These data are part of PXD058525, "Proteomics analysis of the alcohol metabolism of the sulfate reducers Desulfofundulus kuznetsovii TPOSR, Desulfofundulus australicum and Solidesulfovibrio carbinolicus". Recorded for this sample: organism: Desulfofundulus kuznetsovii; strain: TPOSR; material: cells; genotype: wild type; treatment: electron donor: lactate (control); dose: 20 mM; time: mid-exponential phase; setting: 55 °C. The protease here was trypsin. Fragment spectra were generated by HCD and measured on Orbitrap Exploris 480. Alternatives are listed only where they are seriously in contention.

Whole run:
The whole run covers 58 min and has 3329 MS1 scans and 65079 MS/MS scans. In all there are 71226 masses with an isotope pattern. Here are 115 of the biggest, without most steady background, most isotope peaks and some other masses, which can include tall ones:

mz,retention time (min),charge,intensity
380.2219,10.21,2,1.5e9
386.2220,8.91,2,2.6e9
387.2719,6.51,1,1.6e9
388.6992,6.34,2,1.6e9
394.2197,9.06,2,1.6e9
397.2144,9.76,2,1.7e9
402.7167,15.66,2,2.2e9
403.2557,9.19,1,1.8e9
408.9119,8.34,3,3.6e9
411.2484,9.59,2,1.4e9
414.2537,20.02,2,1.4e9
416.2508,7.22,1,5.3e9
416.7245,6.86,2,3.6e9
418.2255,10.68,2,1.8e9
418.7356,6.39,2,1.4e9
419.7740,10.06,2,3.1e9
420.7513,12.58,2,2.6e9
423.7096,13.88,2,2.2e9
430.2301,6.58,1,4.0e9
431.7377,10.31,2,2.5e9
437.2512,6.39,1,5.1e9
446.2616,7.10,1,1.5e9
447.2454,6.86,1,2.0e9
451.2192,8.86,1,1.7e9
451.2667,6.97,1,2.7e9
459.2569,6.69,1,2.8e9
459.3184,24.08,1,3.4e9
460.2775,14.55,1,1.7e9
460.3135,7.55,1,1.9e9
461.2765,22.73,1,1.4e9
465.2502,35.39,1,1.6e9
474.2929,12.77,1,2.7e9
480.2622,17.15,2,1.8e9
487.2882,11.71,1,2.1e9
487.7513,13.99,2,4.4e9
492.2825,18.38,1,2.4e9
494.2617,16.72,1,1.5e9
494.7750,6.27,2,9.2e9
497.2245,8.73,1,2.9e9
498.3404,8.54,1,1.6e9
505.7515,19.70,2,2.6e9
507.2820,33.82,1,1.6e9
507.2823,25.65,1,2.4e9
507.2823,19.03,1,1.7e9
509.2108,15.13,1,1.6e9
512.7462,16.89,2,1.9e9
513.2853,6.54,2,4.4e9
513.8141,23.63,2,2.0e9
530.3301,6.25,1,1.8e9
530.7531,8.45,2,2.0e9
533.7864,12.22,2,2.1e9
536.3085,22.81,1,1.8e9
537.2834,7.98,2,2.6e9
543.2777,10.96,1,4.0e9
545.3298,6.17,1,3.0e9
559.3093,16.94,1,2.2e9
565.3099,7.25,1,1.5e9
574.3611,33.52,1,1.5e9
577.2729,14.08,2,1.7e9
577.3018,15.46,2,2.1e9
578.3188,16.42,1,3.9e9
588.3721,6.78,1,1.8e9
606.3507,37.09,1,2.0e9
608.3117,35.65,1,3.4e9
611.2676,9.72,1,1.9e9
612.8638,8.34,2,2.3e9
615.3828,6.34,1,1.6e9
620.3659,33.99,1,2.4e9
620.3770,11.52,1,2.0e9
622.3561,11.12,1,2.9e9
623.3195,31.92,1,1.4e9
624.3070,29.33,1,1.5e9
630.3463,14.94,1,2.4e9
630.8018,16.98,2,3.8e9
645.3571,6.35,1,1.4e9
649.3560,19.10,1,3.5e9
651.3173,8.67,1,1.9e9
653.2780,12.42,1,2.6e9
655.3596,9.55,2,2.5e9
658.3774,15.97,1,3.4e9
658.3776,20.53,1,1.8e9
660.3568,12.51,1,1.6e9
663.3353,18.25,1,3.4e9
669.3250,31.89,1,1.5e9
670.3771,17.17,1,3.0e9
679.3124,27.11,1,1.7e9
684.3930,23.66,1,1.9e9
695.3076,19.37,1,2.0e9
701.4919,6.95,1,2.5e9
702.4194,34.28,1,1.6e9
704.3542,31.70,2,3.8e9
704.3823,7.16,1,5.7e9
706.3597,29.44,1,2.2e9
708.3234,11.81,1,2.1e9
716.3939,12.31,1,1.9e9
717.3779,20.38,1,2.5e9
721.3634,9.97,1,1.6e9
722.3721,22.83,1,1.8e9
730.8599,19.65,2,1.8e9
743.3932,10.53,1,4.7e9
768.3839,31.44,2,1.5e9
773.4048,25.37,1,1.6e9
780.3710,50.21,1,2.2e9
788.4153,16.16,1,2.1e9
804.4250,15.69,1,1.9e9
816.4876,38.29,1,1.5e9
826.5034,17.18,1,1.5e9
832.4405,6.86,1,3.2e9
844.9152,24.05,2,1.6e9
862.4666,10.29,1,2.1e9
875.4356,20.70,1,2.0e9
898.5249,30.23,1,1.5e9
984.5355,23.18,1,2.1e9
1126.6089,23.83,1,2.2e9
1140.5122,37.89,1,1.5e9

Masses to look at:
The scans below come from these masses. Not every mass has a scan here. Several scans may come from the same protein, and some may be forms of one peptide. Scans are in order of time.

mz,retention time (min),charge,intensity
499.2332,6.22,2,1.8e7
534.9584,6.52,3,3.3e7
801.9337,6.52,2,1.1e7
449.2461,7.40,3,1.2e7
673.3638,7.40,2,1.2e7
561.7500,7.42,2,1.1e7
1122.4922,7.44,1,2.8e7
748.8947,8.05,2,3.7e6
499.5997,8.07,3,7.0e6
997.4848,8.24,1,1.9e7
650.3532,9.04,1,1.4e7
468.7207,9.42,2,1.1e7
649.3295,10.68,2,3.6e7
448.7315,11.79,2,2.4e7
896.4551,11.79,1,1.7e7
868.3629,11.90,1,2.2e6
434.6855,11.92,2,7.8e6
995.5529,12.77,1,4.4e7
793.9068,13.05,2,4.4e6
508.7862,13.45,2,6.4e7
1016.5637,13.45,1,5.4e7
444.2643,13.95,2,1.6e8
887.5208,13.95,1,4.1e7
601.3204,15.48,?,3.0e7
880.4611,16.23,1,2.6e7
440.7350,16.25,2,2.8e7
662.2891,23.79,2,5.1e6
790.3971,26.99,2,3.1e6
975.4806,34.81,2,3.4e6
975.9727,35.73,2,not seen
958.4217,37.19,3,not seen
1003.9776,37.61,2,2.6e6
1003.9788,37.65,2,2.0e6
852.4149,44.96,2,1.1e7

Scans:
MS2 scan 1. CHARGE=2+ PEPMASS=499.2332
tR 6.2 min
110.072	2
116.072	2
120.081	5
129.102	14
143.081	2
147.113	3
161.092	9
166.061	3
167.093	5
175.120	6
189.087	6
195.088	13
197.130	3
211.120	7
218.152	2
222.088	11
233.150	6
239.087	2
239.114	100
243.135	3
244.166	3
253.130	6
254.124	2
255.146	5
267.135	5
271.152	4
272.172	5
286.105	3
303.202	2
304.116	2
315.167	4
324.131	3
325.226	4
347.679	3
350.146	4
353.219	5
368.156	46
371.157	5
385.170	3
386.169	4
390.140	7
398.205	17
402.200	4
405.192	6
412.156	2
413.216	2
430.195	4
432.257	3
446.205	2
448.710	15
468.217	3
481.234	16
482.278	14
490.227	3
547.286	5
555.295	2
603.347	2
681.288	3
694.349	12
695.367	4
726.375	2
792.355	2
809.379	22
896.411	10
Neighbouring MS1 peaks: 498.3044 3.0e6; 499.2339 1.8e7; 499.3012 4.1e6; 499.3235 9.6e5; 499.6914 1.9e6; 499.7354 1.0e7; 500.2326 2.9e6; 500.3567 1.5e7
Peptide: TSDFDREK [99%]
Labelled peaks: 147.113: y(1) +K, 432.257: y(3) +RE, 547.286: y(4) +D, 694.349: y(5) +F, 347.679: y(5)++, 809.379: y(6) +D, 405.192: y(6)++, 896.411: y(7) +S, 448.710: y(7)++, 189.087: b(2) +TS, 304.116: b(3) +D, 129.102: y(1)-H2O, 792.355: y(6)-NH3, 286.105: b(3)-H2O, 161.092: a(2), 490.227: prec-H2O++, 120.081: imm F

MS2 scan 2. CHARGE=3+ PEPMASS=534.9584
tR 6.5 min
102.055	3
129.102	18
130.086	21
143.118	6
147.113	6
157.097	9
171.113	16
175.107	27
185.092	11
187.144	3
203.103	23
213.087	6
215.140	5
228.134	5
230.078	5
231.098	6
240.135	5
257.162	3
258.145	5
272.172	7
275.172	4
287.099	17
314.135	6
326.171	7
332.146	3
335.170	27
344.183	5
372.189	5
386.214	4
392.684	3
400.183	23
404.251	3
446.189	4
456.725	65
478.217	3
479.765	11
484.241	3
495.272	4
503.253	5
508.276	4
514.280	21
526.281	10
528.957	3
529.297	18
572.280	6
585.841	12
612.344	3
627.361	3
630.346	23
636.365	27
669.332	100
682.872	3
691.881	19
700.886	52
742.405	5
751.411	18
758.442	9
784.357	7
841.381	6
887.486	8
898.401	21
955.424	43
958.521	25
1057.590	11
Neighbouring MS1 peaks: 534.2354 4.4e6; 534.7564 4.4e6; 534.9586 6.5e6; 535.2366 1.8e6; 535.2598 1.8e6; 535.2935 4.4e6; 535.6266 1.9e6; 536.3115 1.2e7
Peptide: TTETLVAEKPEKEK [99%]
Labelled peaks: 147.113: y(1) +K, 404.251: y(3) +KE, 630.346: y(5) +PE, 758.442: y(6) +K, 887.486: y(7) +E, 958.521: y(8) +A, 479.765: y(8)++, 1057.590: y(9) +V, 529.297: y(9)++, 585.841: y(10)++ +L, 636.365: y(11)++ +T, 700.886: y(12)++ +E, 751.411: y(13)++ +T, 203.103: b(2) +TT, 332.146: b(3) +E, 129.102: y(1)-H2O, 130.086: y(1)-NH3, 258.145: y(2)-H2O, 627.361: y(11)-H2O++, 691.881: y(12)-H2O++, 742.405: y(13)-H2O++, 185.092: b(2)-H2O, 314.135: b(3)-H2O, 175.107: a(2), 528.957: prec-H2O+++, 143.118: internal VA-CO, 171.113: internal VA, 187.144: internal TL-CO, 213.087: internal TE-H2O, 215.140: internal TL, 231.098: internal TE, 326.171: internal ETL-H2O, 344.183: internal ETL, 484.241: internal EKPE, 102.055: imm E

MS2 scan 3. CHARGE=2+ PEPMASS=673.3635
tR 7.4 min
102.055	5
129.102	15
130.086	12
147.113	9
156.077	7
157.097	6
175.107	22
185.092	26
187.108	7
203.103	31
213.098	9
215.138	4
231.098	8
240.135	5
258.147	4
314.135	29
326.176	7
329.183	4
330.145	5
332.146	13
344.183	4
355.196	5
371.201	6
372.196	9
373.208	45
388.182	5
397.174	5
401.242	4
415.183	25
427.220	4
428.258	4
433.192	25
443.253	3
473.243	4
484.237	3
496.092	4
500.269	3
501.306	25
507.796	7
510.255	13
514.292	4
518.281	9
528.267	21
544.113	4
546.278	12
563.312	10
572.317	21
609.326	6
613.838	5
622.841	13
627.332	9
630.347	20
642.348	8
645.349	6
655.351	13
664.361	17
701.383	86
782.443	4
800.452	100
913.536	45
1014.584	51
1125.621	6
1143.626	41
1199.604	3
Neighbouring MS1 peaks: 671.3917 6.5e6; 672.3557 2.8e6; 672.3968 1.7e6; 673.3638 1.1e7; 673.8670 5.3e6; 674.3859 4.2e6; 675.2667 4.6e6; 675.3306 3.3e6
Compared with scan 2, this peptide measures about 257.14 Da lighter. Recurring here: that scan's b(2), b(3) and y(1). Shifted by that mass: that scan's y(5) to 373.208 (y(3) here), y(6) to 501.306 (y(4) here), y(7) to 630.347 (y(5) here), y(8) to 701.383 (y(6) here), y(9) to 800.452 (y(7) here).
Peptide: TTETLVAEKPEK [99%]
Labelled peaks: 147.113: y(1) +K, 373.208: y(3) +PE, 501.306: y(4) +K, 630.347: y(5) +E, 701.383: y(6) +A, 800.452: y(7) +V, 913.536: y(8) +L, 1014.584: y(9) +T, 507.796: y(9)++, 1143.626: y(10) +E, 572.317: y(10)++, 622.841: y(11)++ +T, 203.103: b(2) +TT, 332.146: b(3) +E, 433.192: b(4) +T, 546.278: b(5) +L, 645.349: b(6) +V, 129.102: y(1)-H2O, 130.086: y(1)-NH3, 258.147: y(2)-H2O, 355.196: y(3)-H2O, 782.443: y(7)-H2O, 1125.621: y(10)-H2O, 563.312: y(10)-H2O++, 613.838: y(11)-H2O++, 185.092: b(2)-H2O, 314.135: b(3)-H2O, 415.183: b(4)-H2O, 528.267: b(5)-H2O, 627.332: b(6)-H2O, 175.107: a(2), 518.281: a(5), 664.361: prec-H2O++, 215.138: internal TL, 231.098: internal TE, 329.183: internal AEK, 344.183: internal ETL, 443.253: internal ETLV, 484.237: internal EKPE, 102.055: imm E

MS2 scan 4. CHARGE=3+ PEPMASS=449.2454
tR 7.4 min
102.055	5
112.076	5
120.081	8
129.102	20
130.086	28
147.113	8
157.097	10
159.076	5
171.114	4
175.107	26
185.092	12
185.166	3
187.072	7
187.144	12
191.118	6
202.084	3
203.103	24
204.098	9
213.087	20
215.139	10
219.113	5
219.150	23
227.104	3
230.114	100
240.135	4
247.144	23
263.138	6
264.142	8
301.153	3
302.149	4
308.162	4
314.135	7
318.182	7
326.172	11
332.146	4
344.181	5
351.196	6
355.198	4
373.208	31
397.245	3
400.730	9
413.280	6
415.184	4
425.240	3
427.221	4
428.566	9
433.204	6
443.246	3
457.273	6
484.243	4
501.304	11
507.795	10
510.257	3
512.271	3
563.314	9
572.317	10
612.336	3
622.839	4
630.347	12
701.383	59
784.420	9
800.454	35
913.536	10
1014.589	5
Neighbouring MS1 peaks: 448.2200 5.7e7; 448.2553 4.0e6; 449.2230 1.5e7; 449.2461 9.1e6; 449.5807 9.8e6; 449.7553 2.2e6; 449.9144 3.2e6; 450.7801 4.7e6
The same neutral mass as scan 3, at another charge and at about the same time. Shared peaks include scan 3's y(5), y(6), y(7), y(8), y(9), y(9)++, y(10)++ and y(11)++.
Peptide: TTETLVAEKPEK [99%]
Labelled peaks: 147.113: y(1) +K, 373.208: y(3) +PE, 501.304: y(4) +K, 630.347: y(5) +E, 701.383: y(6) +A, 351.196: y(6)++, 800.454: y(7) +V, 400.730: y(7)++, 913.536: y(8) +L, 457.273: y(8)++, 1014.589: y(9) +T, 507.795: y(9)++, 572.317: y(10)++ +E, 622.839: y(11)++ +T, 203.103: b(2) +TT, 332.146: b(3) +E, 129.102: y(1)-H2O, 130.086: y(1)-NH3, 355.198: y(3)-H2O, 612.336: y(5)-H2O, 563.314: y(10)-H2O++, 185.092: b(2)-H2O, 314.135: b(3)-H2O, 415.184: b(4)-H2O, 175.107: a(2), 443.246: prec-H2O+++, 171.114: internal VA, 187.144: internal TL-CO, 215.139: internal TL, 227.104: internal PE, 326.172: internal ETL-H2O, 344.181: internal ETL, 484.243: internal EKPE, 102.055: imm E

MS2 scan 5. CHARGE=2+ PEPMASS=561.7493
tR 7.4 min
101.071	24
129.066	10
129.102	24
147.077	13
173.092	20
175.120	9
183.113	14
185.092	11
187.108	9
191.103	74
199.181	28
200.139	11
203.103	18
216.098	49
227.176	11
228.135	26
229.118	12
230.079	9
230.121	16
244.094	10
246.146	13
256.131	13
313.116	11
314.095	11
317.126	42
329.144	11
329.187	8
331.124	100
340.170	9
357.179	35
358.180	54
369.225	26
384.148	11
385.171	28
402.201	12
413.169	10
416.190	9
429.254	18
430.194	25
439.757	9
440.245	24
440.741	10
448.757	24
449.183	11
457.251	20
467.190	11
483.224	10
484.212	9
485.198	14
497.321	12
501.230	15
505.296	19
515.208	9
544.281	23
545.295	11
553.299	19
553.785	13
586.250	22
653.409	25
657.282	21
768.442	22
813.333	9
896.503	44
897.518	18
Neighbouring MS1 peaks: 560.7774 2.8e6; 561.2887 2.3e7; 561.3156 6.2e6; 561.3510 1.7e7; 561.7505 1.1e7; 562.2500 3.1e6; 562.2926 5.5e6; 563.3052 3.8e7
Peptide: TNDVAGDGTTTA [85%]
Labelled peaks: 191.103: y(2) +TA, 216.098: b(2) +TN, 331.124: b(3) +D, 430.194: b(4) +V, 501.230: b(5) +A, 173.092: y(2)-H2O, 313.116: b(3)-H2O, 314.095: b(3)-NH3, 413.169: b(4)-NH3, 483.224: b(5)-H2O, 813.333: b(9)-H2O, 402.201: a(4), 228.135: internal VAG, 230.079: internal GDG, 244.094: internal AGD, 329.144: internal NDV

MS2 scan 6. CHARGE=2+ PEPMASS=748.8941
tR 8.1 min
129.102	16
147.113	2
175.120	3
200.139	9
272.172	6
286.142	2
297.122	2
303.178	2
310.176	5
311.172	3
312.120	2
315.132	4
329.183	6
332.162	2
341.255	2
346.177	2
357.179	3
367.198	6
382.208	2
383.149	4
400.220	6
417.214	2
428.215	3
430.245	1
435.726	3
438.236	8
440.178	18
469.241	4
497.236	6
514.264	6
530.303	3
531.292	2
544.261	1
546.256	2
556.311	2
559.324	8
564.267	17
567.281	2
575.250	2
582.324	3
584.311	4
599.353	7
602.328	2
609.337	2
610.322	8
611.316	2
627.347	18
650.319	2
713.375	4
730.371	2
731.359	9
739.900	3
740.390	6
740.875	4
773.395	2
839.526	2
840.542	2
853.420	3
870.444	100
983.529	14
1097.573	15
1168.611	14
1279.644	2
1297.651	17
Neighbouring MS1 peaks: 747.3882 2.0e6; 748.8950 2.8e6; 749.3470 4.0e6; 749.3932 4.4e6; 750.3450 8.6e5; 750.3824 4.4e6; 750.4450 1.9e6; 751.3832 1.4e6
Peptide: AKEANIPNENIQR [99%]
Labelled peaks: 175.120: y(1) +R, 303.178: y(2) +Q, 530.303: y(4) +NI, 773.395: y(6) +NE, 870.444: y(7) +P, 435.726: y(7)++, 983.529: y(8) +I, 1097.573: y(9) +N, 1168.611: y(10) +A, 1297.651: y(11) +E, 713.375: y(12)++ +K, 200.139: b(2) +AK, 329.183: b(3) +E, 400.220: b(4) +A, 514.264: b(5) +N, 627.347: b(6) +I, 853.420: y(7)-NH3, 1279.644: y(11)-H2O, 311.172: b(3)-H2O, 382.208: b(4)-H2O, 497.236: b(5)-NH3, 609.337: b(6)-H2O, 610.322: b(6)-NH3, 599.353: a(6), 740.390: prec-NH3++, 297.122: internal EAN-H2O, 315.132: internal EAN, 357.179: internal ENI, 428.215: internal EANI

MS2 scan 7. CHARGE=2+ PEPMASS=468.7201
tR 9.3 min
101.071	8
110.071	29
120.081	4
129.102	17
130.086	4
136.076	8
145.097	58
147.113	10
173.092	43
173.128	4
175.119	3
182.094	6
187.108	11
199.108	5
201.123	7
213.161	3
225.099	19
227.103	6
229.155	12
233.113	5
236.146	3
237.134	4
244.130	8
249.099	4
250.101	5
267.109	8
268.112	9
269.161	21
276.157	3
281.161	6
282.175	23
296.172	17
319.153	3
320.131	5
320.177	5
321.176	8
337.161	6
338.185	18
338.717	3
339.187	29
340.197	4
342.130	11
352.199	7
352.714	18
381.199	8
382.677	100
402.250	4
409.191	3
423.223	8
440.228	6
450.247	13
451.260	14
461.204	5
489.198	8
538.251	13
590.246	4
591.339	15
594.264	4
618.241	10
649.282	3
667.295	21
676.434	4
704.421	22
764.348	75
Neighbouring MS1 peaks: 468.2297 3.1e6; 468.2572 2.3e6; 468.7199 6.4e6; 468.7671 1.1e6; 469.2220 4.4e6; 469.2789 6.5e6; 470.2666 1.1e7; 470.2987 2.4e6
Peptide: TAPEDFEK [99%]
Labelled peaks: 147.113: y(1) +K, 276.157: y(2) +E, 423.223: y(3) +F, 538.251: y(4) +D, 667.295: y(5) +E, 764.348: y(6) +P, 382.677: y(6)++, 173.092: b(2) +TA, 129.102: y(1)-H2O, 130.086: y(1)-NH3, 649.282: y(5)-H2O, 409.191: y(7)-H2O++, 145.097: a(2), 199.108: internal PE-CO, 227.103: internal PE, 342.130: internal PED, 489.198: internal PEDF, 618.241: internal PEDFE, 120.081: imm F

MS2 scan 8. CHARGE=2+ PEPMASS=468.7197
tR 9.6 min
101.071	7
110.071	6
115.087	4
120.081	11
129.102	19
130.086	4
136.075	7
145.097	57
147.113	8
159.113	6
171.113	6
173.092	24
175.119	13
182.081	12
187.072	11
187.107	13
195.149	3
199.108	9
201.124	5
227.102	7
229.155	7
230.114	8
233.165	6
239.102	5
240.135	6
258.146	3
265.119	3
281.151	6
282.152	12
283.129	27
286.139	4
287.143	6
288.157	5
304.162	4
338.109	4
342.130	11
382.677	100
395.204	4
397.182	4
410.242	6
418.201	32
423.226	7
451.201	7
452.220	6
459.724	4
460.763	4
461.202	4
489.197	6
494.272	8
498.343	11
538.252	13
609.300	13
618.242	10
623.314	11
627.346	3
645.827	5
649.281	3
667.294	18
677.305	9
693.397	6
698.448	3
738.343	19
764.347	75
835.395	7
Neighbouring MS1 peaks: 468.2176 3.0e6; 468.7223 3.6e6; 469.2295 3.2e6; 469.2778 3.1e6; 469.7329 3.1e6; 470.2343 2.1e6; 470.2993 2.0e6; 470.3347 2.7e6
Same precursor as scan 7 and at about the same time. The peaks in common include scan 7's b(2), y(1), y(3), y(4), y(5), y(6) and y(6)++.
Peptide: TAPEDFEK [99%]
Labelled peaks: 147.113: y(1) +K, 423.226: y(3) +FE, 538.252: y(4) +D, 667.294: y(5) +E, 764.347: y(6) +P, 382.677: y(6)++, 418.201: y(7)++ +A, 173.092: b(2) +TA, 129.102: y(1)-H2O, 130.086: y(1)-NH3, 258.146: y(2)-H2O, 649.281: y(5)-H2O, 145.097: a(2), 199.108: internal PE-CO, 227.102: internal PE, 342.130: internal PED, 489.197: internal PEDF, 618.242: internal PEDFE, 120.081: imm F

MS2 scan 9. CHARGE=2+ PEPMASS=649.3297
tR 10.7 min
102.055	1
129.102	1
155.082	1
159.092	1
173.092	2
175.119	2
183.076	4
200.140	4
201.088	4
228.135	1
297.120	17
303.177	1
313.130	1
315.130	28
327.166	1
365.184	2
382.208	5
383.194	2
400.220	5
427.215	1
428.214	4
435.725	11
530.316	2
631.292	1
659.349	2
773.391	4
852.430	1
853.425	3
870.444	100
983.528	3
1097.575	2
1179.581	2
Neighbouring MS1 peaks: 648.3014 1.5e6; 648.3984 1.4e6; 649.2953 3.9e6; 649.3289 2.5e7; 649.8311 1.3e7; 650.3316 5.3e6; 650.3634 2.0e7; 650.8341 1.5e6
Relative to scan 6, the neutral mass is about 199.13 Da lighter. The peaks in common include scan 6's y(1), y(2), y(6), y(7), y(7)++, y(8) and y(9). Shifted by that mass: scan 6's b(4) to 201.088 (b(2) here), b(5) to 315.130 (b(3) here), b(6) to 428.214 (b(4) here).
Peptide: EANIPNENIQR [99%]
Labelled peaks: 175.119: y(1) +R, 303.177: y(2) +Q, 659.349: y(5) +ENI, 773.391: y(6) +N, 870.444: y(7) +P, 435.725: y(7)++, 983.528: y(8) +I, 1097.575: y(9) +N, 201.088: b(2) +EA, 315.130: b(3) +N, 428.214: b(4) +I, 852.430: y(7)-H2O, 853.425: y(7)-NH3, 427.215: y(7)-NH3++, 183.076: b(2)-H2O, 297.120: b(3)-H2O, 102.055: a(1), 173.092: a(2), 400.220: a(4), 200.140: internal NI-CO, 228.135: internal NI

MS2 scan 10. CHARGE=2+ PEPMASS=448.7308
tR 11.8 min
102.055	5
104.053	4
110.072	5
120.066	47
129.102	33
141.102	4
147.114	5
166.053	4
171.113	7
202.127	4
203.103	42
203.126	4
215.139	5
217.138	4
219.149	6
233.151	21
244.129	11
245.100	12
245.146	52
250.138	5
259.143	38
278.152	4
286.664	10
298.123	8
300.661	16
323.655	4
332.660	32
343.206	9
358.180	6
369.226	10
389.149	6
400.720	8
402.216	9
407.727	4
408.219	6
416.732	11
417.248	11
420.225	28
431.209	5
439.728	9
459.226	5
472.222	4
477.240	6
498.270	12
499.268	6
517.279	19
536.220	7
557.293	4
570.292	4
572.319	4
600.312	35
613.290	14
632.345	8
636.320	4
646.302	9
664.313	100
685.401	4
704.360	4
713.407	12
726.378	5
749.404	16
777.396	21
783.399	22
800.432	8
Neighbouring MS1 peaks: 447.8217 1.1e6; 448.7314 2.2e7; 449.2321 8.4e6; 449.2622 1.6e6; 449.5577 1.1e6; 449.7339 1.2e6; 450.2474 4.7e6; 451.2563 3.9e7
Peptide: KFGSPM(+15.99)IT [95%]
Labelled peaks: 120.066: y(1) +T, 233.151: y(2) +I, 477.240: y(4) +PM(+15.99), 420.225: b(4), 517.279: b(5) +P, 259.143: b(5)++, 664.313: b(6) +M(+15.99), 332.660: b(6)++, 777.396: b(7) +I, 102.055: y(1)-H2O, 215.139: y(2)-H2O, 459.226: y(4)-H2O, 557.293: y(6)-CH4SO, 704.360: y(7)-CH4SO, 402.216: b(4)-H2O, 499.268: b(5)-H2O, 250.138: b(5)-H2O++, 600.312: b(6)-CH4SO, 646.302: b(6)-H2O, 323.655: b(6)-H2O++, 636.320: a(6), 749.404: a(7), 416.732: prec-CH4SO++, 439.728: prec-H2O++, 358.180: internal PM(+15.99)I, 389.149: internal GSPM(+15.99), 104.053: imm M

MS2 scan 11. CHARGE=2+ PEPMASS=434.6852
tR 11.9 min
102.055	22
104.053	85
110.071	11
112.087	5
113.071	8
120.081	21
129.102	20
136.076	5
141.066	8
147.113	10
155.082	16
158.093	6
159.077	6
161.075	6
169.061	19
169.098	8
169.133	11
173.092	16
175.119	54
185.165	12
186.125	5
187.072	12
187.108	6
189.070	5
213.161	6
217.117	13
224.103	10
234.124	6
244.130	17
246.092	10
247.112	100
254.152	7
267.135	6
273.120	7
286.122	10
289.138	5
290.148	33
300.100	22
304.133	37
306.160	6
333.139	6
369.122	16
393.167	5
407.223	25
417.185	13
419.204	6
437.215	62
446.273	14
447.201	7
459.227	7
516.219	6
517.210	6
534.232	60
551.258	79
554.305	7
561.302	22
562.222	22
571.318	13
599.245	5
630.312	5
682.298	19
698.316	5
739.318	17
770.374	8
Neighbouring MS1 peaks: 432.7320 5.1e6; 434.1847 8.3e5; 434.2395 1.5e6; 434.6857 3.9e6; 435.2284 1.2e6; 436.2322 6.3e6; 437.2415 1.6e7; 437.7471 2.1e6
Peptide: EGMNFDR [99%]
Labelled peaks: 175.119: y(1) +R, 290.148: y(2) +D, 437.215: y(3) +F, 551.258: y(4) +N, 682.298: y(5) +M, 739.318: y(6) +G, 187.072: b(2) +EG, 158.093: y(1)-NH3, 273.120: y(2)-NH3, 419.204: y(3)-H2O, 534.232: y(4)-NH3, 333.139: y(5)-NH3++, 169.061: b(2)-H2O, 300.100: b(3)-H2O, 102.055: a(1), 159.077: a(2), 161.075: internal GM-CO, 189.070: internal GM, 246.092: internal MN, 104.053: imm M, 112.087: imm R-NH3, 120.081: imm F

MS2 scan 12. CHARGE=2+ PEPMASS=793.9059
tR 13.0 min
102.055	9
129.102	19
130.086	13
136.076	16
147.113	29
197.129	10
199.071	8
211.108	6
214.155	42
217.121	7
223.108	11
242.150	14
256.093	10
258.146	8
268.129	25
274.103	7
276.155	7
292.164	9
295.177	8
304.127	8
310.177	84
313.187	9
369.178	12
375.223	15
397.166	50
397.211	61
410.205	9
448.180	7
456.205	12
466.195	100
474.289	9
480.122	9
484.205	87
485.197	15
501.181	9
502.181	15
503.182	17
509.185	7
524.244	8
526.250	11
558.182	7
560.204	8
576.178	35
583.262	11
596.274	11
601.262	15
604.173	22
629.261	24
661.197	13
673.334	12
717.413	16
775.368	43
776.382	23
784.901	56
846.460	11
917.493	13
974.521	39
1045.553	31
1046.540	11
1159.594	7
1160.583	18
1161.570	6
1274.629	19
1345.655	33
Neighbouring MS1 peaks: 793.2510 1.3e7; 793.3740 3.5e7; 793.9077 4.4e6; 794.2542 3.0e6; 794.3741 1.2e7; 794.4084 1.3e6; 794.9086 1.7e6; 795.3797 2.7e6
Peptide: QIANN(+0.98)AGAEGSVVVEK [65%]; alternatively QIAN(+0.98)NAGAEGSVVVEK [35%]
Labelled peaks for the first candidate: 147.113: y(1) +K, 276.155: y(2) +E, 375.223: y(3) +V, 474.289: y(4) +V, 717.413: y(7) +GSV, 846.460: y(8) +E, 917.493: y(9) +A, 974.521: y(10) +G, 1045.553: y(11) +A, 1160.583: y(12) +N(+0.98), 1274.629: y(13) +N, 1345.655: y(14) +A, 673.334: y(14)++, 242.150: b(2) +QI, 313.187: b(3) +A, 129.102: y(1)-H2O, 130.086: y(1)-NH3, 258.146: y(2)-H2O, 295.177: b(3)-H2O, 410.205: b(4)-NH3, 524.244: b(5)-H2O, 596.274: b(6)-NH3, 214.155: a(2), 784.901: prec-H2O++, 256.093: internal EGS-H2O, 274.103: internal EGS, 102.055: imm E

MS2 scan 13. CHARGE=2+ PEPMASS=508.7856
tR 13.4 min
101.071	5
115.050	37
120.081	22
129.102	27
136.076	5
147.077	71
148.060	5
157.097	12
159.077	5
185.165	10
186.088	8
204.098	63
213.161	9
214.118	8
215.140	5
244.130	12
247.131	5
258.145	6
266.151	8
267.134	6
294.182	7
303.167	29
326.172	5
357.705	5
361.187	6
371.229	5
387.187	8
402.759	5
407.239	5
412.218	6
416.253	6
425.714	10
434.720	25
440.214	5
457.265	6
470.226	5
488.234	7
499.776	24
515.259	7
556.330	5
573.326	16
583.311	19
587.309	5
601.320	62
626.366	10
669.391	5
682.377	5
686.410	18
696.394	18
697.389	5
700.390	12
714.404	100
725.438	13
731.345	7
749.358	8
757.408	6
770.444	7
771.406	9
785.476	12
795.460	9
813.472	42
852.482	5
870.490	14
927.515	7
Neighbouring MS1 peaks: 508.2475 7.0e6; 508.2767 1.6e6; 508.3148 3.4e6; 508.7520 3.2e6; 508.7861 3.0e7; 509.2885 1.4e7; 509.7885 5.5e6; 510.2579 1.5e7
Peptide: KEETIIVGGA [99%]
Labelled peaks: 147.077: y(2) +GA, 204.098: y(3) +G, 303.167: y(4) +V, 416.253: y(5) +I, 258.145: b(2) +KE, 387.187: b(3) +E, 488.234: b(4) +T, 601.320: b(5) +I, 714.404: b(6) +I, 357.705: b(6)++, 813.472: b(7) +V, 407.239: b(7)++, 870.490: b(8) +G, 927.515: b(9) +G, 186.088: y(3)-H2O, 470.226: b(4)-H2O, 583.311: b(5)-H2O, 696.394: b(6)-H2O, 795.460: b(7)-H2O, 852.482: b(8)-H2O, 573.326: a(5), 686.410: a(6), 785.476: a(7), 499.776: prec-H2O++, 115.050: internal GG, 129.102: internal VG-CO, 157.097: internal VG, 185.165: internal IV-CO, 213.161: internal IV, 214.118: internal VGG, 215.140: internal TI, 457.265: internal ETII

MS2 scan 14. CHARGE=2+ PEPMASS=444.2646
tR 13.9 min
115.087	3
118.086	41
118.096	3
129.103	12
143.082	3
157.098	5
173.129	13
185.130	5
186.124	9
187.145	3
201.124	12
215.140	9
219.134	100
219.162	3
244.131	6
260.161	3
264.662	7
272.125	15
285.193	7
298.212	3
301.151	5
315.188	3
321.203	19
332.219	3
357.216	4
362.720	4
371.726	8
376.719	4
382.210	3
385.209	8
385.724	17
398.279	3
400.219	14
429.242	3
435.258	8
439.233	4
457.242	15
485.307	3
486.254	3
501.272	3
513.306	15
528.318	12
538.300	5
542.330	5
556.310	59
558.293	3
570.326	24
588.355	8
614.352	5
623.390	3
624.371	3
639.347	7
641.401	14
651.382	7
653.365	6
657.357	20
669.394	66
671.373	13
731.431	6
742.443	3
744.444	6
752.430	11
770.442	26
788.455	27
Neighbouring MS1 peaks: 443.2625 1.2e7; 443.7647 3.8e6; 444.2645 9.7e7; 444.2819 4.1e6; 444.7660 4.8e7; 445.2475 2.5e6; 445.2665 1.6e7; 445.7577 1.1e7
Peptide: VGKDGVITV [99%]
Labelled peaks: 118.086: y(1) +V, 219.134: y(2) +T, 332.219: y(3) +I, 731.431: y(7), 788.455: y(8) +G, 157.098: b(2) +VG, 285.193: b(3) +K, 400.219: b(4) +D, 457.242: b(5) +G, 556.310: b(6) +V, 669.394: b(7) +I, 770.442: b(8) +T, 385.724: b(8)++, 201.124: y(2)-H2O, 357.216: y(7)-H2O++, 382.210: b(4)-H2O, 439.233: b(5)-H2O, 538.300: b(6)-H2O, 651.382: b(7)-H2O, 752.430: b(8)-H2O, 376.719: b(8)-H2O++, 129.103: a(2), 528.318: a(6), 641.401: a(7), 742.443: a(8), 435.258: prec-H2O++, 186.124: internal GK, 187.145: internal IT-CO, 215.140: internal IT, 244.131: internal KD, 272.125: internal DGV, 301.151: internal GKD, 385.209: internal DGVI

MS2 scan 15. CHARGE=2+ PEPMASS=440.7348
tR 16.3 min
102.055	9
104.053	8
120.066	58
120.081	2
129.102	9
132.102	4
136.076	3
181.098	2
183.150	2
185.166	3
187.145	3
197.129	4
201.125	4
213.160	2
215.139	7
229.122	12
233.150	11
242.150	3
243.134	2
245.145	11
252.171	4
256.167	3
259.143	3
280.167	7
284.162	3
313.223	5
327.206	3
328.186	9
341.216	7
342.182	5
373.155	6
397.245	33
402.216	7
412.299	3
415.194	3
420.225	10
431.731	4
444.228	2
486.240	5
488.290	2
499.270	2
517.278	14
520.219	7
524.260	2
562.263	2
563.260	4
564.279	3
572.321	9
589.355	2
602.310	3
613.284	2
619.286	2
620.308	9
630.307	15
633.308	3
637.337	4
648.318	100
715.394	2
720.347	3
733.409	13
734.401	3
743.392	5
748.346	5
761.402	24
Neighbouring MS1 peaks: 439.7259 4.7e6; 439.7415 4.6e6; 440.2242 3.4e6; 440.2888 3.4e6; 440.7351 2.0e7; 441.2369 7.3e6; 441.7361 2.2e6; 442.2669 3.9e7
Relative to scan 10, this peptide measures about 15.99 Da lighter. Shared peaks include that scan's b(4), b(5), b(5)++, y(1) and y(2). Moved by the same mass: scan 10's b(6) to 648.318, b(7) to 761.402.
Peptide: KFGSPMIT [90%]
Labelled peaks: 120.066: y(1) +T, 233.150: y(2) +I, 420.225: b(4), 517.278: b(5) +P, 259.143: b(5)++, 648.318: b(6) +M, 761.402: b(7) +I, 102.055: y(1)-H2O, 215.139: y(2)-H2O, 402.216: b(4)-H2O, 499.270: b(5)-H2O, 630.307: b(6)-H2O, 743.392: b(7)-H2O, 733.409: a(7), 431.731: prec-H2O++, 373.155: internal GSPM, 104.053: imm M, 120.081: imm F

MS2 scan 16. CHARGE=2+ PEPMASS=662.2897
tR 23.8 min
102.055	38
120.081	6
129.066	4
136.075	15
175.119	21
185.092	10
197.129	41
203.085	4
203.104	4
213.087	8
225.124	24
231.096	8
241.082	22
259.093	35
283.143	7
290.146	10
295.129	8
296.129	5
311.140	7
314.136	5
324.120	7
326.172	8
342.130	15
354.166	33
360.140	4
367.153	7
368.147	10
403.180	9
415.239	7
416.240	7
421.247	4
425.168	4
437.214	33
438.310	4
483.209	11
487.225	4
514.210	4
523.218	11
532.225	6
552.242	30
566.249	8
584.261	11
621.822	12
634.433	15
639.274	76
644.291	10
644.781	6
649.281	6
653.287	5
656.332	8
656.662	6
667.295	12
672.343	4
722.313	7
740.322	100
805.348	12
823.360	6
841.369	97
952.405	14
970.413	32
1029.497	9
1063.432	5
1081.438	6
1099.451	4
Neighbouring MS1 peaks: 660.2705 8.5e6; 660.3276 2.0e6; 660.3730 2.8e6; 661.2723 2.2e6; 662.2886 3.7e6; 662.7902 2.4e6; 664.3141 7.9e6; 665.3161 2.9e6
Peptide: (-17.03)-QIEETTSDFDR [99%]
Labelled peaks: 175.119: y(1) +R, 290.146: y(2) +D, 437.214: y(3) +F, 552.242: y(4) +D, 639.274: y(5) +S, 740.322: y(6) +T, 841.369: y(7) +T, 970.413: y(8) +E, 1099.451: y(9) +E, 225.124: b(2) +(-17.03)-QI, 354.166: b(3) +E, 483.209: b(4) +E, 584.261: b(5) +T, 722.313: y(6)-H2O, 823.360: y(7)-H2O, 952.405: y(8)-H2O, 1081.438: y(9)-H2O, 566.249: b(5)-H2O, 667.295: b(6)-H2O, 197.129: a(2), 326.172: a(3), 653.287: prec-H2O++, 185.092: internal TT-H2O, 203.104: internal TT, 213.087: internal ET-H2O, 231.096: internal ET, 241.082: internal EE-H2O, 259.093: internal EE, 342.130: internal EET-H2O, 360.140: internal EET, 102.055: imm E, 120.081: imm F

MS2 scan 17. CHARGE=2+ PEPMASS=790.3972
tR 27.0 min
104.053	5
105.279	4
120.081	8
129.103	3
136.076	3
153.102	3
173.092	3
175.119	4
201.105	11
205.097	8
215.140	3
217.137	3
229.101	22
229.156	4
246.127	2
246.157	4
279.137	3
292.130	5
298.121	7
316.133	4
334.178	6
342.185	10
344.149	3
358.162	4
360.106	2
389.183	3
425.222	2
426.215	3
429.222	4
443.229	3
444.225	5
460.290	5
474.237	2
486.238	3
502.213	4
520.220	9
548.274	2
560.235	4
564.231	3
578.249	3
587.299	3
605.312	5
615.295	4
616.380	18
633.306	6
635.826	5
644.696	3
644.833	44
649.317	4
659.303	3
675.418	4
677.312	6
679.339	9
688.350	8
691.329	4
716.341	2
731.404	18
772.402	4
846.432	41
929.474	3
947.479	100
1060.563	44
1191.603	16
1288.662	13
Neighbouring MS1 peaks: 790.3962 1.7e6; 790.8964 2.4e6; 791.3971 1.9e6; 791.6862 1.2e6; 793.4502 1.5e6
Peptide: FGSPMITN(+0.98)DGVTIAR [99%]
Labelled peaks: 175.119: y(1) +R, 246.157: y(2) +A, 460.290: y(4) +TI, 616.380: y(6) +GV, 731.404: y(7) +D, 846.432: y(8) +N(+0.98), 947.479: y(9) +T, 1060.563: y(10) +I, 1191.603: y(11) +M, 1288.662: y(12) +P, 644.833: y(12)++, 688.350: y(13)++ +S, 205.097: b(2) +FG, 292.130: b(3) +S, 389.183: b(4) +P, 520.220: b(5) +M, 633.306: b(6) +I, 929.474: y(9)-H2O, 587.299: y(11)-H2O++, 635.826: y(12)-H2O++, 679.339: y(13)-H2O++, 502.213: b(5)-H2O, 615.295: b(6)-H2O, 716.341: b(7)-H2O, 605.312: a(6), 201.105: internal PM-CO, 215.140: internal IT, 229.101: internal PM, 298.121: internal SPM-H2O, 316.133: internal SPM, 342.185: internal PMI, 104.053: imm M, 120.081: imm F

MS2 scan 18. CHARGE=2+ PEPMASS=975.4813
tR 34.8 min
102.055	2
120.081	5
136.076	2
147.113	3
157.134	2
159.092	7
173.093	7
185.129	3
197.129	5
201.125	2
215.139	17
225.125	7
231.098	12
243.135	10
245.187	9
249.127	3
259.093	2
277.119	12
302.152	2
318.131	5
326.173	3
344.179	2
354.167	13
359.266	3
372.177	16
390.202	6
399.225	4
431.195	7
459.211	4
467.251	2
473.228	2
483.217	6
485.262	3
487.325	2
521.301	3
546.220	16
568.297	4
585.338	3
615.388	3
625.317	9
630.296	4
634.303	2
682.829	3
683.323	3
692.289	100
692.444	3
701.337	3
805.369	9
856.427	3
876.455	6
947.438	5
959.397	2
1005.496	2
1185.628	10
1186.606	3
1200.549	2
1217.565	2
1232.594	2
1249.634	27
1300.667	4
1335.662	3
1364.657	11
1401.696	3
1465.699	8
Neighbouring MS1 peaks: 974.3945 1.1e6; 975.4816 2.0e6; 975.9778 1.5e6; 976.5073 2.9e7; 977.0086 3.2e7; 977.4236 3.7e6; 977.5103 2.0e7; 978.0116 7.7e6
Peptide: EIELTDPFENM(+15.99)GAQLVK [99%]
Labelled peaks: 147.113: y(1) +K, 359.266: y(3) +LV, 487.325: y(4) +Q, 615.388: y(6) +GA, 876.455: y(8) +NM(+15.99), 1005.496: y(9) +E, 1249.634: y(11) +PF, 625.317: y(11)++, 1364.657: y(12) +D, 682.829: y(12)++, 1465.699: y(13) +T, 243.135: b(2) +EI, 372.177: b(3) +E, 485.262: b(4) +L, 701.337: b(6) +TD, 1185.628: y(11)-CH4SO, 1232.594: y(11)-NH3, 1401.696: y(13)-CH4SO, 225.125: b(2)-H2O, 354.167: b(3)-H2O, 467.251: b(4)-H2O, 568.297: b(5)-H2O, 683.323: b(6)-H2O, 102.055: a(1), 215.139: a(2), 344.179: a(3), 459.211: internal ELTD, 120.081: imm F

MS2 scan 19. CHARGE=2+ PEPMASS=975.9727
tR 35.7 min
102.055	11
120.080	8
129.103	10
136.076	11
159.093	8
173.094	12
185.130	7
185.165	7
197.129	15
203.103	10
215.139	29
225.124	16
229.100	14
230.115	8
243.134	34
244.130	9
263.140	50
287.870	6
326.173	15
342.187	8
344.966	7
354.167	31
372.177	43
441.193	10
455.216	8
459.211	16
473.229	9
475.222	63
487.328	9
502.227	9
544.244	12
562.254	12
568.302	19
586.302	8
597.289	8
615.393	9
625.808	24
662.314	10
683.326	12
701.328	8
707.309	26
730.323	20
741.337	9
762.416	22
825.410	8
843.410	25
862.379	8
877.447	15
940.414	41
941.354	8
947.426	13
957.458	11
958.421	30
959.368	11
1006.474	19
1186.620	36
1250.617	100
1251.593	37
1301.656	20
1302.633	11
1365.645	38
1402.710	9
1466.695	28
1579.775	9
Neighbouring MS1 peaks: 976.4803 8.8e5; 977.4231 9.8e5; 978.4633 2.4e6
Relative to scan 18, the neutral mass is about 0.98 Da heavier. Shared peaks include scan 18's b(2), b(3), b(6), y(4) and y(6). Shifted by that mass, divided by the ion's charge: that scan's y(8) to 877.447, y(9) to 1006.474, y(11) to 1250.617, y(11)++ to 625.808, y(12) to 1365.645.
Peptide: EIELTDPFEN(+0.98)M(+15.99)GAQLVK [99%]
Labelled peaks: 487.328: y(4), 615.393: y(6) +GA, 762.416: y(7) +M(+15.99), 877.447: y(8) +N(+0.98), 1006.474: y(9) +E, 1250.617: y(11) +PF, 625.808: y(11)++, 1365.645: y(12) +D, 683.326: y(12)++, 1466.695: y(13) +T, 1579.775: y(14) +L, 243.134: b(2) +EI, 372.177: b(3) +E, 586.302: b(5) +LT, 701.328: b(6) +D, 129.103: y(1)-H2O, 1186.620: y(11)-CH4SO, 225.124: b(2)-H2O, 354.167: b(3)-H2O, 568.302: b(5)-H2O, 102.055: a(1), 215.139: a(2), 459.211: internal ELTD, 120.080: imm F

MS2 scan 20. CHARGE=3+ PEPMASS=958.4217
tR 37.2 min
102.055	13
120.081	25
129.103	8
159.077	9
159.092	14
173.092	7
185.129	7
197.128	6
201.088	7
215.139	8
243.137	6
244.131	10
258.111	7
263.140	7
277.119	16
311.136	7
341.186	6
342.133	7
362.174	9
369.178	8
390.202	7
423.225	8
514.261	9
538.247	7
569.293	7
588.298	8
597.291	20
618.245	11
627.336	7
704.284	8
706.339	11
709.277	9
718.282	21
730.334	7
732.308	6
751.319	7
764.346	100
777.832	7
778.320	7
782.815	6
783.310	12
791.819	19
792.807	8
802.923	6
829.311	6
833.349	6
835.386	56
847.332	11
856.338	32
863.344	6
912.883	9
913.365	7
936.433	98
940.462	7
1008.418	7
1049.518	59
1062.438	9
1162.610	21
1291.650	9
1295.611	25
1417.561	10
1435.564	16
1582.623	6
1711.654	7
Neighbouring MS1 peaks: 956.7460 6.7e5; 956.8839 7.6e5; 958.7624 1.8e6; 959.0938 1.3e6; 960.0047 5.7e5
Compared with scan 7, the neutral mass is about 1936.82 Da heavier. The peaks in common include scan 7's y(3), y(4) and y(6).
Peptide: EAGAEDMKTEEDEFEIITAPEDFEK [99%]
Labelled peaks: 423.225: y(3) +FEK, 538.247: y(4) +D, 764.346: y(6) +PE, 835.386: y(7) +A, 936.433: y(8) +T, 1049.518: y(9) +I, 1162.610: y(10) +I, 1291.650: y(11) +E, 201.088: b(2) +EA, 258.111: b(3) +G, 1062.438: b(10), 1435.564: b(13) +EDE, 718.282: b(13)++, 1582.623: b(14) +F, 791.819: b(14)++, 1711.654: b(15) +E, 856.338: b(15)++, 912.883: b(16)++ +I, 129.103: y(1)-H2O, 311.136: b(4)-H2O, 1417.561: b(13)-H2O, 709.277: b(13)-H2O++, 782.815: b(14)-H2O++, 783.310: b(14)-NH3++, 847.332: b(15)-H2O++, 102.055: a(1), 173.092: a(2), 197.128: internal IT-H2O, 215.139: internal IT, 243.137: internal EI, 277.119: internal EF, 342.133: internal PED, 390.202: internal FEI, 618.245: internal PEDFE, 120.081: imm F

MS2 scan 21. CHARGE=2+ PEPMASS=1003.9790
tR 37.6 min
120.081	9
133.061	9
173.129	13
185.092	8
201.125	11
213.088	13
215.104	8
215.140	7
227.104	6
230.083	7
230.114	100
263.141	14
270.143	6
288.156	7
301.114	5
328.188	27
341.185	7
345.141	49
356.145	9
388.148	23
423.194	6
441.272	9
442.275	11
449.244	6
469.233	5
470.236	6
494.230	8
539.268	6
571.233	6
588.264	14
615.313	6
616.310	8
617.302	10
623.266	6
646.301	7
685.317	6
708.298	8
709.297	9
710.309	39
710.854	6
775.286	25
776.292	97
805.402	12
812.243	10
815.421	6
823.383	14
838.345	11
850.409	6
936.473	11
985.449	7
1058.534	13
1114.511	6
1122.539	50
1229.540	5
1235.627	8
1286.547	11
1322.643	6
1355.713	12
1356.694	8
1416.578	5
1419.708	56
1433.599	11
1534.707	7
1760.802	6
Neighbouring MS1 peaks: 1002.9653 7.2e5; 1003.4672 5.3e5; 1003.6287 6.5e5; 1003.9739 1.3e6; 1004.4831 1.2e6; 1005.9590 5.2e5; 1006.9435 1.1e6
Peptide: SISANDPSIGELISEAM(+15.99)EK [90%]
Labelled peaks: 423.194: y(3) +M(+15.99)EK, 494.230: y(4) +A, 623.266: y(5) +E, 710.309: y(6) +S, 823.383: y(7) +I, 936.473: y(8) +L, 1122.539: y(10) +GE, 1235.627: y(11) +I, 1322.643: y(12) +S, 1419.708: y(13) +P, 1534.707: y(14) +D, 201.125: b(2) +SI, 288.156: b(3) +S, 588.264: b(6) +AND, 685.317: b(7) +P, 646.301: y(6)-CH4SO, 1058.534: y(10)-CH4SO, 1355.713: y(13)-CH4SO, 270.143: b(3)-H2O, 341.185: b(4)-H2O, 571.233: b(6)-NH3, 173.129: a(2), 301.114: internal AND, 388.148: internal SAND

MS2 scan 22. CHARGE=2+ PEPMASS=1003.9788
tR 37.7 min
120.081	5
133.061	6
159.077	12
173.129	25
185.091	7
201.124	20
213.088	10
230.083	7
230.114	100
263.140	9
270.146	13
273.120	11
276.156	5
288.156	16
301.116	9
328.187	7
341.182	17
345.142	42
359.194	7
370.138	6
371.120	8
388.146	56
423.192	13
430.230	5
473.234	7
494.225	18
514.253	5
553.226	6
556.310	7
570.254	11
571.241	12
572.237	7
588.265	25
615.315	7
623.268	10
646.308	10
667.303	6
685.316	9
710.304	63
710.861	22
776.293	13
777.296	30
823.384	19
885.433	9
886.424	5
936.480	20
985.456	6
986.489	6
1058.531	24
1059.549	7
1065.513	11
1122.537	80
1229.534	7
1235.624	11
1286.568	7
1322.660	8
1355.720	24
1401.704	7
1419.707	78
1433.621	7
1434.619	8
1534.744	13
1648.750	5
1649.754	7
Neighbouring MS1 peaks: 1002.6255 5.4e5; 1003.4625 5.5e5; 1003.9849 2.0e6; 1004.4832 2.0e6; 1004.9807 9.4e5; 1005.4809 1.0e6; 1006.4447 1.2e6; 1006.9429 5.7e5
Same precursor as scan 21 and at about the same time. The peaks in common include scan 21's y(5), y(6), y(7), y(8), y(10), y(11), y(12) and y(13).
Peptide: SISANDPSIGELISEAM(+15.99)EK [90%]
Labelled peaks: 276.156: y(2) +EK, 423.192: y(3) +M(+15.99), 494.225: y(4) +A, 623.268: y(5) +E, 710.304: y(6) +S, 823.384: y(7) +I, 936.480: y(8) +L, 1065.513: y(9) +E, 1122.537: y(10) +G, 1235.624: y(11) +I, 1322.660: y(12) +S, 1419.707: y(13) +P, 1534.744: y(14) +D, 201.124: b(2) +SI, 288.156: b(3) +S, 359.194: b(4) +A, 473.234: b(5) +N, 588.265: b(6) +D, 685.316: b(7) +P, 885.433: b(9) +SI, 430.230: y(4)-CH4SO, 646.308: y(6)-CH4SO, 1401.704: y(13)-H2O, 270.146: b(3)-H2O, 341.182: b(4)-H2O, 570.254: b(6)-H2O, 571.241: b(6)-NH3, 667.303: b(7)-H2O, 173.129: a(2), 159.077: internal SA, 185.091: internal PS, 213.088: internal DP, 273.120: internal SAN, 301.116: internal AND, 388.146: internal SAND

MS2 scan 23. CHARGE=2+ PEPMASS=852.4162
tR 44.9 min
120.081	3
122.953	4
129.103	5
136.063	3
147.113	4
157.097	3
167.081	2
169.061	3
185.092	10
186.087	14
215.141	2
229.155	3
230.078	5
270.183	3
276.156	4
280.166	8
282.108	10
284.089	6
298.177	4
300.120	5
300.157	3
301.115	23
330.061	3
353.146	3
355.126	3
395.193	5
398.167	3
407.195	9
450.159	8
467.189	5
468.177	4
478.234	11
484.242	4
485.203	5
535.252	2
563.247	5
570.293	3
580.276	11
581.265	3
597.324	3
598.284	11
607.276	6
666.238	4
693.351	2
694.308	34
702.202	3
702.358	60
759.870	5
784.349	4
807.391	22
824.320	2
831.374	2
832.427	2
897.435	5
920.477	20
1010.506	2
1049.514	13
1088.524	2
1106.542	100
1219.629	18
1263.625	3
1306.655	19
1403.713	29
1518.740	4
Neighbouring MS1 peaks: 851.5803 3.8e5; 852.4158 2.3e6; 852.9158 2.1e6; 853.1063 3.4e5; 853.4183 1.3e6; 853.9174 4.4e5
Peptide: ANDPSIGELISEAMEK [99%]
Labelled peaks: 147.113: y(1) +K, 276.156: y(2) +E, 407.195: y(3) +M, 478.234: y(4) +A, 607.276: y(5) +E, 694.308: y(6) +S, 807.391: y(7) +I, 920.477: y(8) +L, 1049.514: y(9) +E, 1106.542: y(10) +G, 1219.629: y(11) +I, 1306.655: y(12) +S, 1403.713: y(13) +P, 702.358: y(13)++, 1518.740: y(14) +D, 759.870: y(14)++, 186.087: b(2) +AN, 301.115: b(3) +D, 398.167: b(4) +P, 485.203: b(5) +S, 598.284: b(6) +I, 784.349: b(8) +GE, 897.435: b(9) +L, 129.103: y(1)-H2O, 1088.524: y(10)-H2O, 693.351: y(13)-H2O++, 169.061: b(2)-NH3, 284.089: b(3)-NH3, 467.189: b(5)-H2O, 468.177: b(5)-NH3, 580.276: b(6)-H2O, 570.293: a(6), 157.097: internal PS-CO, 167.081: internal PS-H2O, 185.092: internal PS, 230.078: internal ND, 280.166: internal PSI-H2O, 282.108: internal DPS-H2O, 298.177: internal PSI, 300.120: internal DPS, 300.157: internal IGE, 484.242: internal PSIGE, 597.324: internal PSIGEL

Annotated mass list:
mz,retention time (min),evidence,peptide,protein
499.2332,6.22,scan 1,TSDFDREK,groEL
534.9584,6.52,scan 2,TTETLVAEKPEKEK,groEL
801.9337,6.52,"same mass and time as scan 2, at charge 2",TTETLVAEKPEKEK,groEL
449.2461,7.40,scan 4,TTETLVAEKPEK,groEL
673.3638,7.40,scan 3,TTETLVAEKPEK,groEL
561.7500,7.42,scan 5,TNDVAGDGTTTA,groEL
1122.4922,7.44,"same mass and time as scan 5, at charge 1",TNDVAGDGTTTA,groEL
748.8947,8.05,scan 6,AKEANIPNENIQR,Probable transcriptional regulatory protein SAMN02745219_01919 (A0A1M6H737)
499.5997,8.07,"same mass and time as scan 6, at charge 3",AKEANIPNENIQR,Probable transcriptional regulatory protein SAMN02745219_01919 (A0A1M6H737)
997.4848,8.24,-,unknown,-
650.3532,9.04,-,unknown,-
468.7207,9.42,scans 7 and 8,TAPEDFEK,Probable transcriptional regulatory protein SAMN02745219_01919 (A0A1M6H737)
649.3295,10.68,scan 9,EANIPNENIQR,Probable transcriptional regulatory protein SAMN02745219_01919 (A0A1M6H737)
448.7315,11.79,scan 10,KFGSPM(+15.99)IT,groEL
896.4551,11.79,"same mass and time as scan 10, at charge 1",KFGSPM(+15.99)IT,groEL
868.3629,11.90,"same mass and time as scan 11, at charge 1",EGMNFDR,groEL
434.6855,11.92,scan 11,EGMNFDR,groEL
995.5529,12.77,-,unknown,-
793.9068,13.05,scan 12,QIANN(+0.98)AGAEGSVVVEK (site uncertain),groEL
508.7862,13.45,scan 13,KEETIIVGGA,groEL
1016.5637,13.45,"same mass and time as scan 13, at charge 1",KEETIIVGGA,groEL
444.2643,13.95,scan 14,VGKDGVITV,groEL
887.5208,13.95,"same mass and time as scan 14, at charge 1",VGKDGVITV,groEL
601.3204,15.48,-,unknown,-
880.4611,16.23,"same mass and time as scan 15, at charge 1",KFGSPMIT,groEL
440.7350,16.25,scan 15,KFGSPMIT,groEL
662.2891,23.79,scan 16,(-17.03)-QIEETTSDFDR,groEL
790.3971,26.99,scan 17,FGSPMITN(+0.98)DGVTIAR,groEL
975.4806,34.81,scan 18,EIELTDPFENM(+15.99)GAQLVK,groEL
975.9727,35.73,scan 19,EIELTDPFEN(+0.98)M(+15.99)GAQLVK,groEL
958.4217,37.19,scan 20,EAGAEDMKTEEDEFEIITAPEDFEK,Probable transcriptional regulatory protein SAMN02745219_01919 (A0A1M6H737)
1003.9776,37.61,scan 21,SISANDPSIGELISEAM(+15.99)EK,groEL
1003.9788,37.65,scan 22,SISANDPSIGELISEAM(+15.99)EK,groEL
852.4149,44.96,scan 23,ANDPSIGELISEAMEK,groEL

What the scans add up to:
- Scans 1, 2, 3, 4, 5, 10, 11, 12, 13, 14, 15, 16, 17, 18, 19, 21, 22 and 23: 14 peptides of Chaperonin GroEL (groEL, A0A1M6E6S5, Desulfofundulus thermosubterraneus). These scans cover residues 43-75, 81-92, 149-176, 190-196, 326-335, 351-363, 452-467 and 515-528 of its 539 residues.
- Scans 6, 7, 8, 9 and 20: 4 peptides of Probable transcriptional regulatory protein SAMN02745219_01919 (SAMN02745219_01919, A0A1M6H737, Desulfofundulus thermosubterraneus). These scans cover residues 56-68 and 158-182 of its 242 residues.